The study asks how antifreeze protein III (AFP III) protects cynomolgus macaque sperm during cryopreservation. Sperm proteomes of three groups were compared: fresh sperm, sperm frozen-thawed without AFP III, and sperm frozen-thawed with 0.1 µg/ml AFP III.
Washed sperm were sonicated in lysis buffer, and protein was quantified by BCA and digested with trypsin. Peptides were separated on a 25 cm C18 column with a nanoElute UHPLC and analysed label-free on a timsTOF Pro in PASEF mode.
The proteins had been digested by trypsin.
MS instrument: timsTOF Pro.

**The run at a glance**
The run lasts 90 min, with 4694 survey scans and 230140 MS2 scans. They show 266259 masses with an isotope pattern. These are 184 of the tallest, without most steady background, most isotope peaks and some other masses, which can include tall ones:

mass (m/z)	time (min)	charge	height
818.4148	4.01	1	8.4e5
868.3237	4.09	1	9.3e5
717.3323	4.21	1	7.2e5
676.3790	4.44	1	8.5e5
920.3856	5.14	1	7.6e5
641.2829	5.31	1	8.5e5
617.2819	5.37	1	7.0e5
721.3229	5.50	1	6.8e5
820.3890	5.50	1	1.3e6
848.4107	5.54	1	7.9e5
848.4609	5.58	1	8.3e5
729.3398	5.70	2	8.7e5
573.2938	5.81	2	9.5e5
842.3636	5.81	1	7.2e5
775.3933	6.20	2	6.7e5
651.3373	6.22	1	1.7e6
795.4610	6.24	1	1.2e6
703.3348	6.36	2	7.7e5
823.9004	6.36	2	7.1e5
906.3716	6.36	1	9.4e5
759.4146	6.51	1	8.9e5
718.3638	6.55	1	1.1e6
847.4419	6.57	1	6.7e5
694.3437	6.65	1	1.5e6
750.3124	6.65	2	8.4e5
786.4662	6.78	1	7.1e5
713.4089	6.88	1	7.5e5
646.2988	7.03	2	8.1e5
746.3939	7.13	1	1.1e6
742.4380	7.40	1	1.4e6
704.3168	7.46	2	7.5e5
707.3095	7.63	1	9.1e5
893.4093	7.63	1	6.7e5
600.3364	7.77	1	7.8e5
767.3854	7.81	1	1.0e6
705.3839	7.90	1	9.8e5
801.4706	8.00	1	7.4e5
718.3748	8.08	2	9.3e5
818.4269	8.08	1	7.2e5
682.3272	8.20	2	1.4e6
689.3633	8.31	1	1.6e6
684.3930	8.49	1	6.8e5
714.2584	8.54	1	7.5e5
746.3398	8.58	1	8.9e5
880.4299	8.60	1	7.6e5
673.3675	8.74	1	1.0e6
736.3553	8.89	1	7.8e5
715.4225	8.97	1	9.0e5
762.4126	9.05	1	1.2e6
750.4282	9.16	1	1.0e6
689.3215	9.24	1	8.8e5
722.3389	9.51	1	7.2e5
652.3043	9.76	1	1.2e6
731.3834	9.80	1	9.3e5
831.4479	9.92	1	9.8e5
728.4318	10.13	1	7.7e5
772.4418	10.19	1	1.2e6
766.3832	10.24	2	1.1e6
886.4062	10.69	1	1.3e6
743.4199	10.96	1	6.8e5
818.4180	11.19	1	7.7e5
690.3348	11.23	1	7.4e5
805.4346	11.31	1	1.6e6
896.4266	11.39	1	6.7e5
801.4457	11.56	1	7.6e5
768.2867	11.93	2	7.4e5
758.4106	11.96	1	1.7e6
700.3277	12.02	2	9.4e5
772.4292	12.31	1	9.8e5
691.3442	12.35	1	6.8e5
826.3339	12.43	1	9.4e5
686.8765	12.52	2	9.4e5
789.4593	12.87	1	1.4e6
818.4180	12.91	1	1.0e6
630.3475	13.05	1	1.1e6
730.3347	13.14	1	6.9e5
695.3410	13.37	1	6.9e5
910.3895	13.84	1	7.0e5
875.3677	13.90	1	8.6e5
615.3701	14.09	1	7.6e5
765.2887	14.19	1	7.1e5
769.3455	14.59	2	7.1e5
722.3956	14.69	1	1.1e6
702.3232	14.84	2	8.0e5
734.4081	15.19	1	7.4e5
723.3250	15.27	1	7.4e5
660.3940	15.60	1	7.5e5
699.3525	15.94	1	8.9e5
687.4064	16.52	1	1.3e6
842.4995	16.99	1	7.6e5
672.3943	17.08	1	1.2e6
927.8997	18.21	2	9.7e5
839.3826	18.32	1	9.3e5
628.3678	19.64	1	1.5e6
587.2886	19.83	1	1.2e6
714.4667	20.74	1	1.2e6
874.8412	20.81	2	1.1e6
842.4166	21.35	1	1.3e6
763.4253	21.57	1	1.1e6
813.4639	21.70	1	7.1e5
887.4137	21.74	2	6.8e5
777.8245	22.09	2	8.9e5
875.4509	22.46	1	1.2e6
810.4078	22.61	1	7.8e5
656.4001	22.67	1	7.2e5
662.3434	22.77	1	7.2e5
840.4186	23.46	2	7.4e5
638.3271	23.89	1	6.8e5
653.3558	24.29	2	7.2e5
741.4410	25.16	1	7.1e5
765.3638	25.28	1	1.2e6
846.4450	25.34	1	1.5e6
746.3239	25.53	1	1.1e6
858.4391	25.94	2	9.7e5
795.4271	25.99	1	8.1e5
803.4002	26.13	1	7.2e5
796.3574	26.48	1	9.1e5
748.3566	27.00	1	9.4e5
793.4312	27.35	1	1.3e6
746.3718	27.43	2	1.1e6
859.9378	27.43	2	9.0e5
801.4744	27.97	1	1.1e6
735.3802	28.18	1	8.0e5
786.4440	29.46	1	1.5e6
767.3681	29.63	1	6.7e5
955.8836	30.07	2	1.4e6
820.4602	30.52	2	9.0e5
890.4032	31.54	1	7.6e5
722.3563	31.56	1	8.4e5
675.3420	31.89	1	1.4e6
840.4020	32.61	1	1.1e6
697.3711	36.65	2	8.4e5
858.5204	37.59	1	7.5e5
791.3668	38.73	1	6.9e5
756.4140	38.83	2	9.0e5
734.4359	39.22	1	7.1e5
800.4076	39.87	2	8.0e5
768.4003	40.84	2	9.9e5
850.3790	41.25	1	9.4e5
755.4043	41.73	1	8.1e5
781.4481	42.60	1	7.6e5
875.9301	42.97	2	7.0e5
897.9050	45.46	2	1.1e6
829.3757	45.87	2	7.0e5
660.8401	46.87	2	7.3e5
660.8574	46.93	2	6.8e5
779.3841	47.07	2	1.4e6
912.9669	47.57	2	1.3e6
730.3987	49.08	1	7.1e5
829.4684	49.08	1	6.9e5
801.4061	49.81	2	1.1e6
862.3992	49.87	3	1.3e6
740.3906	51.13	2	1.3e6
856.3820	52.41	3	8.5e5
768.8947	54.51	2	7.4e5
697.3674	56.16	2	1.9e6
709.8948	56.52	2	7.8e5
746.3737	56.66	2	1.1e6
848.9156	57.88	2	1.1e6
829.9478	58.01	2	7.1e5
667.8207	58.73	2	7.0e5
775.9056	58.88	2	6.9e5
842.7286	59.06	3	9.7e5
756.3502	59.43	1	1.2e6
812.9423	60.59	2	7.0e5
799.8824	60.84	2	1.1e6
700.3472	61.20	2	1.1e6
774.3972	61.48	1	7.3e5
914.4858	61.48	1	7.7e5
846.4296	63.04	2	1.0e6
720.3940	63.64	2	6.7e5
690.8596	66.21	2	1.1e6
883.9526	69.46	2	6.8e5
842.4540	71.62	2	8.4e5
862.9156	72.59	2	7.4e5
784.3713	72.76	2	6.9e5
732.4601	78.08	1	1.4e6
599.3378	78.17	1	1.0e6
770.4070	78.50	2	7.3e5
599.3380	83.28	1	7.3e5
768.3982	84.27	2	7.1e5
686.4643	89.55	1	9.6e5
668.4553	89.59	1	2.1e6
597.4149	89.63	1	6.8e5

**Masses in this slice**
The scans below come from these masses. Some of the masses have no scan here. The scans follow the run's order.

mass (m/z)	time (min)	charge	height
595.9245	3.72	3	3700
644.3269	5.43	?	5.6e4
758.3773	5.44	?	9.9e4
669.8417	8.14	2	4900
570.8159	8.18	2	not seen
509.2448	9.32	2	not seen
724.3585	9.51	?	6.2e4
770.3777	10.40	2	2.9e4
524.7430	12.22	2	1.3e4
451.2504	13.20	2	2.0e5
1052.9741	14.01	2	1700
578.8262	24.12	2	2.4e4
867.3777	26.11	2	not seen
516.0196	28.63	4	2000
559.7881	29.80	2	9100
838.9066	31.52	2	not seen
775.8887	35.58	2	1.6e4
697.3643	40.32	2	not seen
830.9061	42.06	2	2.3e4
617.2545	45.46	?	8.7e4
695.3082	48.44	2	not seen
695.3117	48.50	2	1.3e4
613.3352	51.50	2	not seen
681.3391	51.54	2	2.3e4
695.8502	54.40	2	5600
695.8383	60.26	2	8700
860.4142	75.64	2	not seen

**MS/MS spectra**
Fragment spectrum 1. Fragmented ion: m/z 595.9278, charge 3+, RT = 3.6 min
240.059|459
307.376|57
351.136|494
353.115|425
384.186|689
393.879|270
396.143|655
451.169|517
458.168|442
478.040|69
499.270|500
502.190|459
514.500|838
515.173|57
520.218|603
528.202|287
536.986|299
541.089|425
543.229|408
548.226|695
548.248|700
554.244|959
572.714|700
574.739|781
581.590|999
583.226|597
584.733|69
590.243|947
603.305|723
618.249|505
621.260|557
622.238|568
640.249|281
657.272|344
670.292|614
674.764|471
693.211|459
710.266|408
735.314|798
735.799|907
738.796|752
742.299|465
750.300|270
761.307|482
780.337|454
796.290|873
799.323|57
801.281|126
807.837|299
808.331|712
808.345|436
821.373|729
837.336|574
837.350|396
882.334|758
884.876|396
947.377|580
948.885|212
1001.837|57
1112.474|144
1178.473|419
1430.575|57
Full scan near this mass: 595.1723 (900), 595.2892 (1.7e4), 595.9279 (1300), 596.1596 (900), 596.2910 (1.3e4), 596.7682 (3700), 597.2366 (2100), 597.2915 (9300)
Proposed peptide: none found

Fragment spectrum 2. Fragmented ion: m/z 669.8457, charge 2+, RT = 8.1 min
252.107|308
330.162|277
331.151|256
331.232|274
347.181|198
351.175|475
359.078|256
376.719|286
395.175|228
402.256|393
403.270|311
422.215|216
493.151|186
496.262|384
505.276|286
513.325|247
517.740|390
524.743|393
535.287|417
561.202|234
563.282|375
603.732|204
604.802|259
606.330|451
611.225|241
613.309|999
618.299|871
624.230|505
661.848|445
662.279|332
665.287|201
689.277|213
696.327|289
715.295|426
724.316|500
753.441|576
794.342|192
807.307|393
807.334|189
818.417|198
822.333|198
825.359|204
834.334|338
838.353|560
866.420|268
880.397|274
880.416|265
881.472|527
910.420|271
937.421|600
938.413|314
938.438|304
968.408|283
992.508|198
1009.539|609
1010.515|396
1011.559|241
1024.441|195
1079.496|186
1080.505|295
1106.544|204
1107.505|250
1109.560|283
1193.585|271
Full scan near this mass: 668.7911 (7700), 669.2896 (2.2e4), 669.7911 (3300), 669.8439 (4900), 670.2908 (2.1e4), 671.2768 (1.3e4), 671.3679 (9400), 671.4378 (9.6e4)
Proposed peptide: ITDQEHNVAALK - 99%
Identified fragments: 331.23 is y3, 376.72 is y7(2+), 881.47 is y8, 1009.54 is y9, 505.28 is y9(2+), 613.31 is y11(2+), 330.16 is b3, 724.32 is b6, 838.35 is b7, 937.42 is b8, 1079.50 is b10, 992.51 is y9-NH3, 496.26 is y9-H2O(2+), 1106.54 is y10-H2O, 604.80 is y11-NH3(2+), 696.33 is a6, 351.18 is internal-HNV

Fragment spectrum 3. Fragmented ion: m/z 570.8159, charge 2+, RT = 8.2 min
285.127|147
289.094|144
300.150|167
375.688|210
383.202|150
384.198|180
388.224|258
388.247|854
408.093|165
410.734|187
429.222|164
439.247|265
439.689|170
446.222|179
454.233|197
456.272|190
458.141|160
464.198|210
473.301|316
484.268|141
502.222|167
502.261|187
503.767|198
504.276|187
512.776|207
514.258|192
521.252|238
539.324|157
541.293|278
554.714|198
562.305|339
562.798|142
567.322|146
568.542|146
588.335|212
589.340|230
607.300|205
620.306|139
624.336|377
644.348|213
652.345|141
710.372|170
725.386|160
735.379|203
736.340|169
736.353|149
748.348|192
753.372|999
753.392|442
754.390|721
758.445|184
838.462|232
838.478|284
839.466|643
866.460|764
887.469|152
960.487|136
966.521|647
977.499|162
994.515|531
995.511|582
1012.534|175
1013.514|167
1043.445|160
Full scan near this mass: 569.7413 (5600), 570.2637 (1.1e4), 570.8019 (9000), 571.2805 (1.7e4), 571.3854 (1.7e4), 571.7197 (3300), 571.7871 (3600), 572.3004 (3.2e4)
Proposed peptide: unassigned

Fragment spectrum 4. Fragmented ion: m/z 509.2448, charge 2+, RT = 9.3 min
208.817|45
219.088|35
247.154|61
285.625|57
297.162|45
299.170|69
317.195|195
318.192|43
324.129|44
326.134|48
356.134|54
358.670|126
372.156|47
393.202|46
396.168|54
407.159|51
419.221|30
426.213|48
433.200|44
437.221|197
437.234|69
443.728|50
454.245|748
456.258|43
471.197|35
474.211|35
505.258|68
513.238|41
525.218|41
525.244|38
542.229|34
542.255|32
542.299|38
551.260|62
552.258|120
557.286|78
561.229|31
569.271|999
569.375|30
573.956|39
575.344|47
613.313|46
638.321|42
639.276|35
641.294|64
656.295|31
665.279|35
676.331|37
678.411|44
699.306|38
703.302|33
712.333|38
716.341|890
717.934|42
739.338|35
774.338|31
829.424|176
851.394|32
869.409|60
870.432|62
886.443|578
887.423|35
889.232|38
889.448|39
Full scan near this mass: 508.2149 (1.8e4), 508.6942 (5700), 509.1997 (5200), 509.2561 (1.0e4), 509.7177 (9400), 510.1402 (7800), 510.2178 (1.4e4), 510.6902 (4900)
Proposed peptide: MGLFDHAAR - 99%
Identified fragments: 317.20 is y3, 454.25 is y4, 569.27 is y5, 716.34 is y6, 358.67 is y6(2+), 829.42 is y7, 886.44 is y8, 443.73 is y8(2+), 437.22 is y4-NH3, 551.26 is y5-H2O, 552.26 is y5-NH3, 699.31 is y6-NH3, 869.41 is y8-NH3, 324.13 is internal-DHA, 471.20 is internal-FDHA, 513.24 is internal-LFDH

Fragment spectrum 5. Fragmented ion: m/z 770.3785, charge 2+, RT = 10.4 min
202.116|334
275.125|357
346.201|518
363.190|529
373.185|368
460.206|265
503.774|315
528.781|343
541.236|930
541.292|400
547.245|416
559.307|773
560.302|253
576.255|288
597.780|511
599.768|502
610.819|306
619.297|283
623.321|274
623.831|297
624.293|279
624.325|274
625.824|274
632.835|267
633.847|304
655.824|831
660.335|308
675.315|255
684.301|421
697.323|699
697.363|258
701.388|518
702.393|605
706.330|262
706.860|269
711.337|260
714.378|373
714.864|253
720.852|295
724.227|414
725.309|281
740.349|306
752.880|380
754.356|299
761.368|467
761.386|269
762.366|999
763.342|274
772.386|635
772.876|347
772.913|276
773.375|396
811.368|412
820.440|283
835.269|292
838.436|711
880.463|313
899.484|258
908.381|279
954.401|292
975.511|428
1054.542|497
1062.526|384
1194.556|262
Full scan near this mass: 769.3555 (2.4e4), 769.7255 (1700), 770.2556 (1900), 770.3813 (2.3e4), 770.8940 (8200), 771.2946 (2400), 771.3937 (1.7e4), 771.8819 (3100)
Proposed peptide: TQTFSHHNQLAQK - 99%
Identified fragments: 346.20 is y3, 701.39 is y6, 838.44 is y7, 975.51 is y8, 1062.53 is y9, 655.82 is y11(2+), 541.24 is b9(2+), 1194.56 is b10, 597.78 is b10(2+), 697.32 is b12(2+), 711.34 is y12-NH3(2+), 460.21 is b4-H2O, 547.25 is b5-H2O, 684.30 is b6-H2O, 624.29 is b11-H2O(2+), 202.12 is a2, 761.39 is precursor-H2O(2+)

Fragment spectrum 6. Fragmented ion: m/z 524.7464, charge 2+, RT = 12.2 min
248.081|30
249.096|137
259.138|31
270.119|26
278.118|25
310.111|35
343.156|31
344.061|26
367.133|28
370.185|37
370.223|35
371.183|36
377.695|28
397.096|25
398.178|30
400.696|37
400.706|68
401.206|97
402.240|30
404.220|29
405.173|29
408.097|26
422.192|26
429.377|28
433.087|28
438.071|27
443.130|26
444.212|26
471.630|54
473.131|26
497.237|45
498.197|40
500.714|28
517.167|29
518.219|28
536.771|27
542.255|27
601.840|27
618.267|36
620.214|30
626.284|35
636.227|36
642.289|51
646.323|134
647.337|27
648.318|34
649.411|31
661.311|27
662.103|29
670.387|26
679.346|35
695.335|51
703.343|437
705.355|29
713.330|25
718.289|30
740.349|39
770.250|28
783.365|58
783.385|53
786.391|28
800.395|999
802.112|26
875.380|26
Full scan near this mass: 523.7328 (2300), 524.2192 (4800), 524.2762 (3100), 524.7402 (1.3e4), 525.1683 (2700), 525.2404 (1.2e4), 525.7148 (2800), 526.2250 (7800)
Proposed peptide: [Gln->pyro-Glu]-QHPGGWVER - 90%
Identified fragments: 646.32 is y5, 703.34 is y6, 800.40 is y7, 400.71 is y7(2+), 249.10 is b2, 783.37 is y7-NH3, 398.18 is internal-PGGW, 626.28 is internal-PGGWVE

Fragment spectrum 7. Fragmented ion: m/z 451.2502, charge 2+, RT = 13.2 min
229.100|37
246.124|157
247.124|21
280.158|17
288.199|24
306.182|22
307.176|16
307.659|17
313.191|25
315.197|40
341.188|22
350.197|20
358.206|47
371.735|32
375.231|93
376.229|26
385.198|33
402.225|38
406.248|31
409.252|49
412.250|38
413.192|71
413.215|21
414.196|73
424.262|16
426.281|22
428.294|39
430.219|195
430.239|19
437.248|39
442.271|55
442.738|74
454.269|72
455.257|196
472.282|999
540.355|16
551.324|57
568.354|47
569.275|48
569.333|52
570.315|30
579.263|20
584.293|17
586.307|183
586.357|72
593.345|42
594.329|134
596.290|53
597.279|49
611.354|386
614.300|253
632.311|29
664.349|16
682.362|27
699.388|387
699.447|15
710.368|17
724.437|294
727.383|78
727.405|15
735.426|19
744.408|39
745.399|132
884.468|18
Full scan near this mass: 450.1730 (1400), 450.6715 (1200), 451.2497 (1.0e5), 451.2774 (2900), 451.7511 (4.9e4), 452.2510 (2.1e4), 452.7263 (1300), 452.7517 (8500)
Proposed peptide: C[Carbamidomethyl]LRPSLR - 95%
Identified fragments: 288.20 is y2, 375.23 is y3, 472.28 is y4, 430.22 is b3, 614.30 is b5, 727.38 is b6, 358.21 is y3-NH3, 454.27 is y4-H2O, 455.26 is y4-NH3, 611.35 is y5-NH3, 306.18 is y5-NH3(2+), 724.44 is y6-NH3, 413.19 is b3-NH3, 596.29 is b5-H2O, 597.28 is b5-NH3, 246.12 is a2, 402.23 is a3, 586.31 is a5, 699.39 is a6, 442.74 is precursor-NH3(2+), 341.19 is internal-RPS

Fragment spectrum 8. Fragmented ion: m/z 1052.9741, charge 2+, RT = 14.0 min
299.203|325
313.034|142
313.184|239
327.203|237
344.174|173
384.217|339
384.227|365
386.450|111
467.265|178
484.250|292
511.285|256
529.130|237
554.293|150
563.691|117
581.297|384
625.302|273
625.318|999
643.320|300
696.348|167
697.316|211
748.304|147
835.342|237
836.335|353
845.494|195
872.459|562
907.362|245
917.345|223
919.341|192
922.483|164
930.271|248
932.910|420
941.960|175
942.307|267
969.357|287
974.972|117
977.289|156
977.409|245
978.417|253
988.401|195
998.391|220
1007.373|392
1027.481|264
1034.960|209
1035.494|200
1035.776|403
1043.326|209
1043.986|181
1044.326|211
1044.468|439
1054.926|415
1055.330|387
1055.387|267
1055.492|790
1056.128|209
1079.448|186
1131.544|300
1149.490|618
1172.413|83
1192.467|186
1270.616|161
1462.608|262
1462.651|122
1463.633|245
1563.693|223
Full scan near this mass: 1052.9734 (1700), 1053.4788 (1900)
Proposed peptide: IQAAASTPTNATAASDAN[Deamidated]TGDR - 65%
Identified fragments: 836.34 is y8, 907.36 is y9, 978.42 is y10, 1079.45 is y11, 1462.65 is y15, 1563.69 is y16, 313.18 is b3, 384.23 is b4, 625.32 is b7-H2O, 1043.99 is precursor-H2O(2+), 1044.47 is precursor-NH3(2+)

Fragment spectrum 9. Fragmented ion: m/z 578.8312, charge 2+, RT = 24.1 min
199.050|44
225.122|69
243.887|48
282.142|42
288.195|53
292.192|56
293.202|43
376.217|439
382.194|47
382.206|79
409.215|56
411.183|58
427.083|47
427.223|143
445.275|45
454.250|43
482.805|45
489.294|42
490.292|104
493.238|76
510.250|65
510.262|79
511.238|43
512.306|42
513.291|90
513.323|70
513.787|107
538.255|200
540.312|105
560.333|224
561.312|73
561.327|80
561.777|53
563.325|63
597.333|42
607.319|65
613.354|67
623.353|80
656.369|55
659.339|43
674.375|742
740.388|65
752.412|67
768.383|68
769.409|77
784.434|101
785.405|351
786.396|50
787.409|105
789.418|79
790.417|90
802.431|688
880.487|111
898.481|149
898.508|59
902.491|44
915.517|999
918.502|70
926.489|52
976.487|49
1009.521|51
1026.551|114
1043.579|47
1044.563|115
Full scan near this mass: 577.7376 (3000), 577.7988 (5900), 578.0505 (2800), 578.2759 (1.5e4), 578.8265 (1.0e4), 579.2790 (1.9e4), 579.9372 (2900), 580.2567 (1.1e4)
Proposed peptide: LQLQNALTQK - 99%
Identified fragments: 376.22 is y3, 489.29 is y4, 560.33 is y5, 674.38 is y6, 802.43 is y7, 915.52 is y8, 1043.58 is y9, 597.33 is b5, 656.37 is y6-H2O, 784.43 is y7-H2O, 785.41 is y7-NH3, 898.51 is y8-NH3, 1026.55 is y9-NH3, 513.29 is y9-H2O(2+), 513.79 is y9-NH3(2+), 225.12 is b2-NH3, 427.22 is internal-LQNA

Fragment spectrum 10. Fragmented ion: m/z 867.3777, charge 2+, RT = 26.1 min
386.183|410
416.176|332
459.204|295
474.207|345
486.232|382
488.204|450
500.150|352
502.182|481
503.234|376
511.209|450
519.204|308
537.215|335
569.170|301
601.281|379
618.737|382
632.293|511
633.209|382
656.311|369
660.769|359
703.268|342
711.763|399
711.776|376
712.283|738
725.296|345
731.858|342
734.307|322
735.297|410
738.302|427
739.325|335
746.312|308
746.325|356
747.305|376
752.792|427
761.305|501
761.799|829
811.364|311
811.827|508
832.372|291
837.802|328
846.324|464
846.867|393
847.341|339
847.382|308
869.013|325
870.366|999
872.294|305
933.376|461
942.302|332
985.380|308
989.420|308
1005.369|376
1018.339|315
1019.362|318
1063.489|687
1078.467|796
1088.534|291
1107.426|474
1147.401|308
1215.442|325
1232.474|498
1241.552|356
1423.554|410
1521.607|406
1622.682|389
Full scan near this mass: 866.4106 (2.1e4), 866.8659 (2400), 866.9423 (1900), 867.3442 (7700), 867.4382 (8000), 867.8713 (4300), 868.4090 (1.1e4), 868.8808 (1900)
Proposed peptide: none found

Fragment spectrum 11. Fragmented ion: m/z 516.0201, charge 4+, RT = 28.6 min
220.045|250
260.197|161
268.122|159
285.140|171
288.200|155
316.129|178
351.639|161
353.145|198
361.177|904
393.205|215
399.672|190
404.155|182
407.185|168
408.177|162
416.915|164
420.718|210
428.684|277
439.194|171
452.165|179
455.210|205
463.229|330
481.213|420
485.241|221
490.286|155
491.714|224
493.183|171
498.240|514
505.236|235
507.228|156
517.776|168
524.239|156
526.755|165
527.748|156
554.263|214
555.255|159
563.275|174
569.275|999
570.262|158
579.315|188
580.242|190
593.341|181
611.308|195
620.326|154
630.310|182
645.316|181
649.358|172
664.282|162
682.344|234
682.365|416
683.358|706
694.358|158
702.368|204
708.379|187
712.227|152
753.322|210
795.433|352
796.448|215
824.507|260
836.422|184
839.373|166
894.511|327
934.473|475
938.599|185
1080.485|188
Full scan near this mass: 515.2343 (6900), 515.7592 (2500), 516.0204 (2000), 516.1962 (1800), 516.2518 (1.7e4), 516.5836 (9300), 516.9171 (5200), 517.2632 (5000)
Proposed peptide: T[Dehydrated]ITGFQTHTTPVLLAHGER - 10% or TIT[Dehydrated]GFQTHTTPVLLAHGER - 10% or TITGFQT[Dehydrated]HTTPVLLAHGER - 10% or TITGFQTHT[Dehydrated]TPVLLAHGER - 10%
The doubt is over which residue is modified.
Identified fragments, assuming the first: 361.18 is y3, 498.24 is y4, 569.28 is y5, 285.14 is y5(2+), 682.37 is y6, 795.43 is y7, 894.51 is y8, 630.31 is b6, 485.24 is b9(2+), 481.21 is y4-NH3, 526.76 is b10-H2O(2+)

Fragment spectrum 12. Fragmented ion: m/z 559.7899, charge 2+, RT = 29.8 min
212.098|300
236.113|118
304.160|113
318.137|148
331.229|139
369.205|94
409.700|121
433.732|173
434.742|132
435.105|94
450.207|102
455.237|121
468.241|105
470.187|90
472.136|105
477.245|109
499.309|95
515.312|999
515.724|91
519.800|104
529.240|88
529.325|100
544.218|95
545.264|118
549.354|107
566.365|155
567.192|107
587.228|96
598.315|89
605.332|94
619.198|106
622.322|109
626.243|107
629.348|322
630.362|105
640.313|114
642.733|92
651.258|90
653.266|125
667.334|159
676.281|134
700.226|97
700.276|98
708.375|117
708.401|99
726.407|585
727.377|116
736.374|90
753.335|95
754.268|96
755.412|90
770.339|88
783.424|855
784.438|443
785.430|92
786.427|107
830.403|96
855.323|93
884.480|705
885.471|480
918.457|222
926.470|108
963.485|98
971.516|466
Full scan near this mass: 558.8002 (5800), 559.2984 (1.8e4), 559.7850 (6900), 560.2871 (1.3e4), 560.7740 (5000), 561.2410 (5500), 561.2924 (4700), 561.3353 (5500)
Proposed peptide: FSTGPNPSIAK - 99%
Identified fragments: 331.23 is y3, 515.31 is y5, 629.35 is y6, 726.41 is y7, 783.42 is y8, 884.48 is y9, 971.52 is y10, 708.40 is y7-H2O, 433.73 is y9-H2O(2+), 477.25 is y10-H2O(2+), 318.14 is b3-H2O, 587.23 is b6-NH3, 770.34 is b8-H2O

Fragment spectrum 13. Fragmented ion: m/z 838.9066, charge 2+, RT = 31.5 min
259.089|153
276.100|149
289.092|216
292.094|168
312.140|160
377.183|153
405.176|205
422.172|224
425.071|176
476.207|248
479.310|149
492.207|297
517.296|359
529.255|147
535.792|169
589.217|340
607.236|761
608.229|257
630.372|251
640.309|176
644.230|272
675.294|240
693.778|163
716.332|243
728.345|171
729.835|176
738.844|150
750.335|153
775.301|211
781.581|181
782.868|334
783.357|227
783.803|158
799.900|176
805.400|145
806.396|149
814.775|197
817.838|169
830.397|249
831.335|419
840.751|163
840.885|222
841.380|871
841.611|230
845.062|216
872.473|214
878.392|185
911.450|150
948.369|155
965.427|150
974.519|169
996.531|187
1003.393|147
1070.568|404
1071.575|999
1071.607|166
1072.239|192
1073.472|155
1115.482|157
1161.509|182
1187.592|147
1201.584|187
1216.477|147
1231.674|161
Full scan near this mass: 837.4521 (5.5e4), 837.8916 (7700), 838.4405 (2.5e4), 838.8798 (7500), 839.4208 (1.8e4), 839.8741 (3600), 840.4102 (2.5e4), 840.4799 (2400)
Proposed peptide: LSM[Oxidation]GSDPTNQIDALAK - 80%
Identified fragments: 517.30 is y5, 630.37 is y6, 872.47 is y8, 1070.57 is y10, 535.79 is y10(2+), 738.84 is y14(2+), 405.18 is b4, 492.21 is b5, 607.24 is b6, 729.84 is y14-H2O(2+), 589.22 is b6-H2O, 377.18 is a4, 830.40 is precursor-NH3(2+), 292.09 is internal-SM[Oxidation]G

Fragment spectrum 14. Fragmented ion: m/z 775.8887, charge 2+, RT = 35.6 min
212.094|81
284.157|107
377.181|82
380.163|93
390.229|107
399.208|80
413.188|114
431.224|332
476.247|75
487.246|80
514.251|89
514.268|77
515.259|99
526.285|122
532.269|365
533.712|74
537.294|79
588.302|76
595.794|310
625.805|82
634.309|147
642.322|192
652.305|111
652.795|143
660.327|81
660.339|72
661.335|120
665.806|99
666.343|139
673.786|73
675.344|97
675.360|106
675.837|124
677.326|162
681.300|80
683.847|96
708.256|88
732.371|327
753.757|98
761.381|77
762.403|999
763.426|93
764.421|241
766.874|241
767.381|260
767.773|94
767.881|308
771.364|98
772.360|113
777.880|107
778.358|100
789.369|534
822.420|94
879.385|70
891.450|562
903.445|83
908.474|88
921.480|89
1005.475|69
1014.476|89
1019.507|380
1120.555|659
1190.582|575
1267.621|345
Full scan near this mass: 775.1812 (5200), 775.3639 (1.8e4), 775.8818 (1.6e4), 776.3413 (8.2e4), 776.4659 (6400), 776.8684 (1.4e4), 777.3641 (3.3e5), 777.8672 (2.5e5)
Proposed peptide: SPVFTQEPQFSGVK - 99%
Identified fragments: 390.23 is y4, 537.29 is y5, 762.40 is y7, 891.45 is y8, 1019.51 is y9, 1120.56 is y10, 1267.62 is y11, 634.31 is y11(2+), 683.85 is y12(2+), 732.37 is y13(2+), 284.16 is b3, 431.22 is b4, 532.27 is b5, 660.34 is b6, 789.37 is b7, 1014.48 is b9, 625.81 is y11-NH3(2+), 675.34 is y12-NH3(2+), 514.27 is b5-H2O, 642.32 is b6-H2O, 771.36 is b7-H2O, 766.87 is precursor-H2O(2+), 767.38 is precursor-NH3(2+), 476.25 is internal-VFTQ, 767.88 is precursor-NH3(2+) isotope

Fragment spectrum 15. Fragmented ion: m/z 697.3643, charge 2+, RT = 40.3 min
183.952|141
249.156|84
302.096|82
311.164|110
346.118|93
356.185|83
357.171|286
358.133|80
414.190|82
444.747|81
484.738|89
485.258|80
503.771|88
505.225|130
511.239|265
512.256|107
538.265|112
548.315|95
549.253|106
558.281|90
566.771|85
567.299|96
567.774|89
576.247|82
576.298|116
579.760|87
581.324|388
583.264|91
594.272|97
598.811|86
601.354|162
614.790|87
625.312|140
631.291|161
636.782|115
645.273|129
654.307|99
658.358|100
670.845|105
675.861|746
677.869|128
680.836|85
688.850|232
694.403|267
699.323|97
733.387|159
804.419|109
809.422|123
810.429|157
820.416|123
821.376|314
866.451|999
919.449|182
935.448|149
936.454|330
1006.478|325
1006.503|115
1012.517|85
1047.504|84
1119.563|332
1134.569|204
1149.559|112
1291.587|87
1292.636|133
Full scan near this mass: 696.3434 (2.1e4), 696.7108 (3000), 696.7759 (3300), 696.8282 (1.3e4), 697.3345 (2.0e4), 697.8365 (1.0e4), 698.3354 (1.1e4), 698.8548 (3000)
Proposed peptide: LENK[Carbamyl]GDLSFLSK - 90%
Identified fragments: 581.32 is y5, 694.40 is y6, 809.42 is y7, 866.45 is y8, 576.30 is y10(2+), 357.17 is b3, 1047.50 is b9, 1134.57 is y10-NH3, 567.30 is y10-H2O(2+), 511.24 is b4-NH3, 688.85 is precursor-NH3(2+)

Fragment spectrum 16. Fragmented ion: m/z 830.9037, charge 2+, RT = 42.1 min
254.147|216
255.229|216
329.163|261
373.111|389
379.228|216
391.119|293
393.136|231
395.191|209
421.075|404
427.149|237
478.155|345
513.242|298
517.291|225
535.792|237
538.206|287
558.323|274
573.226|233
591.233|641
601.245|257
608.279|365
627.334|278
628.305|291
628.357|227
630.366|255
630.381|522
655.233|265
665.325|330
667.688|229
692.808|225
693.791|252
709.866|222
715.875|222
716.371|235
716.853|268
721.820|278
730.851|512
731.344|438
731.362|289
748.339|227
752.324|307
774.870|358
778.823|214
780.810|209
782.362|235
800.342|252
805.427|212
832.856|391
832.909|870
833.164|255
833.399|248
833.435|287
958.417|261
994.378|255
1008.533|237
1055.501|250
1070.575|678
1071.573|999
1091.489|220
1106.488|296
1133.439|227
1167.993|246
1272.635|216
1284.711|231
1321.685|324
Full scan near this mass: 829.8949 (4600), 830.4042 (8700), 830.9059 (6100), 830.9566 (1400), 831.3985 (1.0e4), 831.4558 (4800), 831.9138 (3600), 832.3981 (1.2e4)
Proposed peptide: LSMGSDPTNQIDALAK - 85%
Identified fragments: 517.29 is y5, 630.38 is y6, 1070.58 is y10, 535.79 is y10(2+), 1272.64 is y12, 665.33 is y13(2+), 730.85 is y14(2+), 591.23 is b6, 628.31 is y12-NH3(2+), 573.23 is b6-H2O

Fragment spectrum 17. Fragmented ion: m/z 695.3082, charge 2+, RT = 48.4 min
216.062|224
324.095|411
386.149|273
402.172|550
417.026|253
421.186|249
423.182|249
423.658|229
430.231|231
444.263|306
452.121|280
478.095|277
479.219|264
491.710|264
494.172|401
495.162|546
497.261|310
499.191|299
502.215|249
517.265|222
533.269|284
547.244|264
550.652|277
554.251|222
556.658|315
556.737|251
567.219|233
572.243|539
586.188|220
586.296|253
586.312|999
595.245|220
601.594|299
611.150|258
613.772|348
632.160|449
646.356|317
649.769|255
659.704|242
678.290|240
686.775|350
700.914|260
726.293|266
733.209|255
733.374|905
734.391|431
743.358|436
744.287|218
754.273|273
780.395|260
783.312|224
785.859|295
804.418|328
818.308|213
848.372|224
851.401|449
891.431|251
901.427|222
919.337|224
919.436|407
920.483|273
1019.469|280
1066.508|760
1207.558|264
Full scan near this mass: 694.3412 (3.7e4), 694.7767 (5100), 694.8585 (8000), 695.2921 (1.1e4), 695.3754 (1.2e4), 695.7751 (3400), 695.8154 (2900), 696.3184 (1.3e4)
Proposed peptide: YC[Carbamidomethyl]FDAFPNIDK - 99%
Identified fragments: 586.31 is y5, 733.37 is y6, 804.42 is y7, 919.44 is y8, 1066.51 is y9, 613.77 is y10(2+), 324.10 is b2, 586.19 is b4, 901.43 is y8-H2O

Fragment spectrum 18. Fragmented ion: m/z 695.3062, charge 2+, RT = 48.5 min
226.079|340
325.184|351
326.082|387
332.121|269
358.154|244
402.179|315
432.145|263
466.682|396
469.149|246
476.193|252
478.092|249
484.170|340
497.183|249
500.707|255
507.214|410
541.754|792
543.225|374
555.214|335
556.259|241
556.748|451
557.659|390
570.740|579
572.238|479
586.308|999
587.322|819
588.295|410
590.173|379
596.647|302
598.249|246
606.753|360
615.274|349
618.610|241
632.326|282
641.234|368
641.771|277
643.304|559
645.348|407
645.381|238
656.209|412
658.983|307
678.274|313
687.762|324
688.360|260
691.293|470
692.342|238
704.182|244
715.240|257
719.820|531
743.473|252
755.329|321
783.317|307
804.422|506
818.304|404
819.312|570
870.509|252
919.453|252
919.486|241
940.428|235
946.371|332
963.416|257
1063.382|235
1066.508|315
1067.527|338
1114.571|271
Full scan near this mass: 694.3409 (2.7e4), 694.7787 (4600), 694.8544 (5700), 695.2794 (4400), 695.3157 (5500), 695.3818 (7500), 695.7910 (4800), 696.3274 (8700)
Same precursor as scan 17 and at about the same time. The peaks in common include scan 17's y5, y7, y8 and y9.
Proposed peptide: YC[Carbamidomethyl]FDAFPNIDK - 60%
Identified fragments: 586.31 is y5, 804.42 is y7, 919.45 is y8, 1066.51 is y9

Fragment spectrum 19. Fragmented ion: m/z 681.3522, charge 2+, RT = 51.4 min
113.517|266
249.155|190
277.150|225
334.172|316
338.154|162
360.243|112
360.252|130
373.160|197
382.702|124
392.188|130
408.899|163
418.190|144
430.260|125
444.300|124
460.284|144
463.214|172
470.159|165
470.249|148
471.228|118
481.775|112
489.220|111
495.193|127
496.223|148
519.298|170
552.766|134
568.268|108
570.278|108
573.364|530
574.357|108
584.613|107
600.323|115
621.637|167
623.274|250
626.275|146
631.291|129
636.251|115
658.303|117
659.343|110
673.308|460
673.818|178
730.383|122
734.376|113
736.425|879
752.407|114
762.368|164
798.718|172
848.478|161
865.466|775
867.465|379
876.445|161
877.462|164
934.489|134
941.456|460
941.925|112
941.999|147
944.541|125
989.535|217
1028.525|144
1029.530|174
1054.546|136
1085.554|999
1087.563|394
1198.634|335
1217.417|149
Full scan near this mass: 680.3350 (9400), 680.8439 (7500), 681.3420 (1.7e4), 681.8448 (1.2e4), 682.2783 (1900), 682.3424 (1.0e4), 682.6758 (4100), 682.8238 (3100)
Proposed peptide: YLGYEYITAIR - 99%
Identified fragments: 460.28 is y4, 573.36 is y5, 736.43 is y6, 865.47 is y7, 1028.53 is y8, 1085.55 is y9, 1198.63 is y10, 277.15 is b2, 334.17 is b3, 626.28 is b5, 249.16 is a2, 463.21 is internal-LGYE, 1029.53 is y8 isotope

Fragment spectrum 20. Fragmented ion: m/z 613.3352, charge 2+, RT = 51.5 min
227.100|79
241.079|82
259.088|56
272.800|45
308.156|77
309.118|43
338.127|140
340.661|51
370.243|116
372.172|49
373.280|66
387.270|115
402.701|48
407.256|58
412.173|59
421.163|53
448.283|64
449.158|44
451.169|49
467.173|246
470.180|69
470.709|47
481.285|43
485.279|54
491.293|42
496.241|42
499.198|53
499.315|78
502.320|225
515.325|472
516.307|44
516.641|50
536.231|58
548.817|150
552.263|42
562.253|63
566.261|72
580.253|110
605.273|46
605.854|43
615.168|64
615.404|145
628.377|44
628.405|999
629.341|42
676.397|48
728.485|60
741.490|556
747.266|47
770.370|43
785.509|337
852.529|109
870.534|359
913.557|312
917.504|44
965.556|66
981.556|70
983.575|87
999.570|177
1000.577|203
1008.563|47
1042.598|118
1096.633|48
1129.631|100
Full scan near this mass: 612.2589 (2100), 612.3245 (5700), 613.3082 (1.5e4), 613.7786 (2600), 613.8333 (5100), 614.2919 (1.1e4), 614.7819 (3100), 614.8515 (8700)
Proposed peptide: EPEELLQVLR - 99%
Identified fragments: 387.27 is y3, 515.33 is y4, 628.41 is y5, 741.49 is y6, 870.53 is y7, 999.57 is y8, 1096.63 is y9, 548.82 is y9(2+), 227.10 is b2, 370.24 is y3-NH3, 852.53 is y7-H2O, 981.56 is y8-H2O, 491.29 is y8-H2O(2+), 338.13 is b3-H2O, 467.17 is b4-H2O, 580.25 is b5-H2O, 241.08 is internal-EE-H2O, 259.09 is internal-EE, 372.17 is internal-EEL, 1000.58 is y8 isotope

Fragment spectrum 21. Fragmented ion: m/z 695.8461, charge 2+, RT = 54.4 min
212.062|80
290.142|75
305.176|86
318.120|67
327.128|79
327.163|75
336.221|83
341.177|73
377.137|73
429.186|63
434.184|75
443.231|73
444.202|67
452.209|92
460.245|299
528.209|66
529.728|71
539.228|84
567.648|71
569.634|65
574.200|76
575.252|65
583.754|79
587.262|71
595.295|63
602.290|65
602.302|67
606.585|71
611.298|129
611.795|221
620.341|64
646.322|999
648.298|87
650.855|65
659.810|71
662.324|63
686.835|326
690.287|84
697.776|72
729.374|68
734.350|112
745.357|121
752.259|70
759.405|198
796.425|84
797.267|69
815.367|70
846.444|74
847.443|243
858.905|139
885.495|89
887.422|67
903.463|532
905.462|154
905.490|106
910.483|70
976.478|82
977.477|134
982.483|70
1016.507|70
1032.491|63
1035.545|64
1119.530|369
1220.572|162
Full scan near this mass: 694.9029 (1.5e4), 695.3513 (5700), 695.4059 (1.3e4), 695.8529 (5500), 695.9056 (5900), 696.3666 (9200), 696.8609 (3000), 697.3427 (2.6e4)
Proposed peptide: VATSEGSLWGLDR - 99%
Identified fragments: 290.14 is y2, 460.25 is y4, 646.32 is y5, 759.41 is y6, 846.44 is y7, 903.46 is y8, 1032.49 is y9, 1119.53 is y10, 1220.57 is y11, 745.36 is b8, 443.23 is y8-H2O(2+), 341.18 is b4-H2O, 686.84 is precursor-H2O(2+)

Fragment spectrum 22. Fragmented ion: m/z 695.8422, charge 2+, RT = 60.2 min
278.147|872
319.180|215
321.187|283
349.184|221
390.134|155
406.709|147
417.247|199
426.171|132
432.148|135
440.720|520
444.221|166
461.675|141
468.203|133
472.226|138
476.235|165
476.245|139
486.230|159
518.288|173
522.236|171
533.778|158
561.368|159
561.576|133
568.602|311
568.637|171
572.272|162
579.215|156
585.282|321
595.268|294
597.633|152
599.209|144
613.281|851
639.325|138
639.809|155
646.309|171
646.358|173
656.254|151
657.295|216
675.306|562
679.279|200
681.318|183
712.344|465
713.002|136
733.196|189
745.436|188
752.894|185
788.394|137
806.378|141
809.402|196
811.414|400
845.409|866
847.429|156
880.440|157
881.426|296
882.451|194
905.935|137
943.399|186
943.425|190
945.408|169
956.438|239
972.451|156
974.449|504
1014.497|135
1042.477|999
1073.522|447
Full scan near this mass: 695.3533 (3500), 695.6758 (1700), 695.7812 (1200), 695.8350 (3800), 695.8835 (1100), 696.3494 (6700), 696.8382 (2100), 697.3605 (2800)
Proposed peptide: FGIVEGLMTTVHS - 90%
Identified fragments: 675.31 is y6, 788.39 is y7, 845.41 is y8, 974.45 is y9, 1073.52 is y10, 417.25 is b4, 847.43 is b8, 657.30 is y6-H2O, 956.44 is y9-H2O

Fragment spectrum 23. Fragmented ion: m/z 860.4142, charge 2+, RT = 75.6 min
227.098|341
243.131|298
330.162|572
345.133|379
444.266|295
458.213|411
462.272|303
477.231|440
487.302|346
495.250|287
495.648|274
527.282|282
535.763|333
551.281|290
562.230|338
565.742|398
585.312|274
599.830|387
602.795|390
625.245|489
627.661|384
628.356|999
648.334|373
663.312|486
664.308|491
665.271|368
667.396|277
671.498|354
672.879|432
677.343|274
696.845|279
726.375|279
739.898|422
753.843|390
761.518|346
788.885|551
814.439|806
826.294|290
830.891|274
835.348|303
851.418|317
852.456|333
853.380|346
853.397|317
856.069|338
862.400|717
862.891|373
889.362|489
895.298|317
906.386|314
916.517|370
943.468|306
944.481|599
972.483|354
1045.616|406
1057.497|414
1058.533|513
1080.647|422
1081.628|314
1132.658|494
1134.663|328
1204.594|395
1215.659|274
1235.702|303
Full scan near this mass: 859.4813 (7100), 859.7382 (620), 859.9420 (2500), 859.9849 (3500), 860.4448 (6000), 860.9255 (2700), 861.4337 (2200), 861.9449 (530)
Proposed peptide: TIDWFNEWPAEALK - 60%
Identified fragments: 628.36 is y6, 814.44 is y7, 943.47 is y8, 1057.50 is y9, 1204.59 is y10, 602.80 is y10(2+), 330.16 is b3, 663.31 is b5, 906.39 is b7, 889.36 is b7-NH3, 851.42 is precursor-H2O(2+)

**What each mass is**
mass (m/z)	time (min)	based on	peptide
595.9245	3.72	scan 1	unknown
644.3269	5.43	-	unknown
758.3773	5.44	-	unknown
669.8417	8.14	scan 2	ITDQEHNVAALK
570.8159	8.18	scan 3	unknown
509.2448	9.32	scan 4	MGLFDHAAR
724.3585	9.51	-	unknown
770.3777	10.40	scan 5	TQTFSHHNQLAQK
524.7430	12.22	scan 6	[Gln->pyro-Glu]-QHPGGWVER
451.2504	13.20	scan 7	C[Carbamidomethyl]LRPSLR
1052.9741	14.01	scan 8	IQAAASTPTNATAASDAN[Deamidated]TGDR (uncertain)
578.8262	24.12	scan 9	LQLQNALTQK
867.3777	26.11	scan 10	unknown
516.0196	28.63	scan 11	T[Dehydrated]ITGFQTHTTPVLLAHGER (only a guess)
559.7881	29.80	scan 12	FSTGPNPSIAK
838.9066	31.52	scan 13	LSM[Oxidation]GSDPTNQIDALAK (uncertain)
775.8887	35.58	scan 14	SPVFTQEPQFSGVK
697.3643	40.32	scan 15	LENK[Carbamyl]GDLSFLSK
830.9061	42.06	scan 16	LSMGSDPTNQIDALAK
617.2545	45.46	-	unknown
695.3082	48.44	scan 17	YC[Carbamidomethyl]FDAFPNIDK
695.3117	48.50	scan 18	YC[Carbamidomethyl]FDAFPNIDK (uncertain)
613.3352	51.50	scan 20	EPEELLQVLR
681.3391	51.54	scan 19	YLGYEYITAIR
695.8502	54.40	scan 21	VATSEGSLWGLDR
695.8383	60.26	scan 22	FGIVEGLMTTVHS
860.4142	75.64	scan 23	TIDWFNEWPAEALK (uncertain)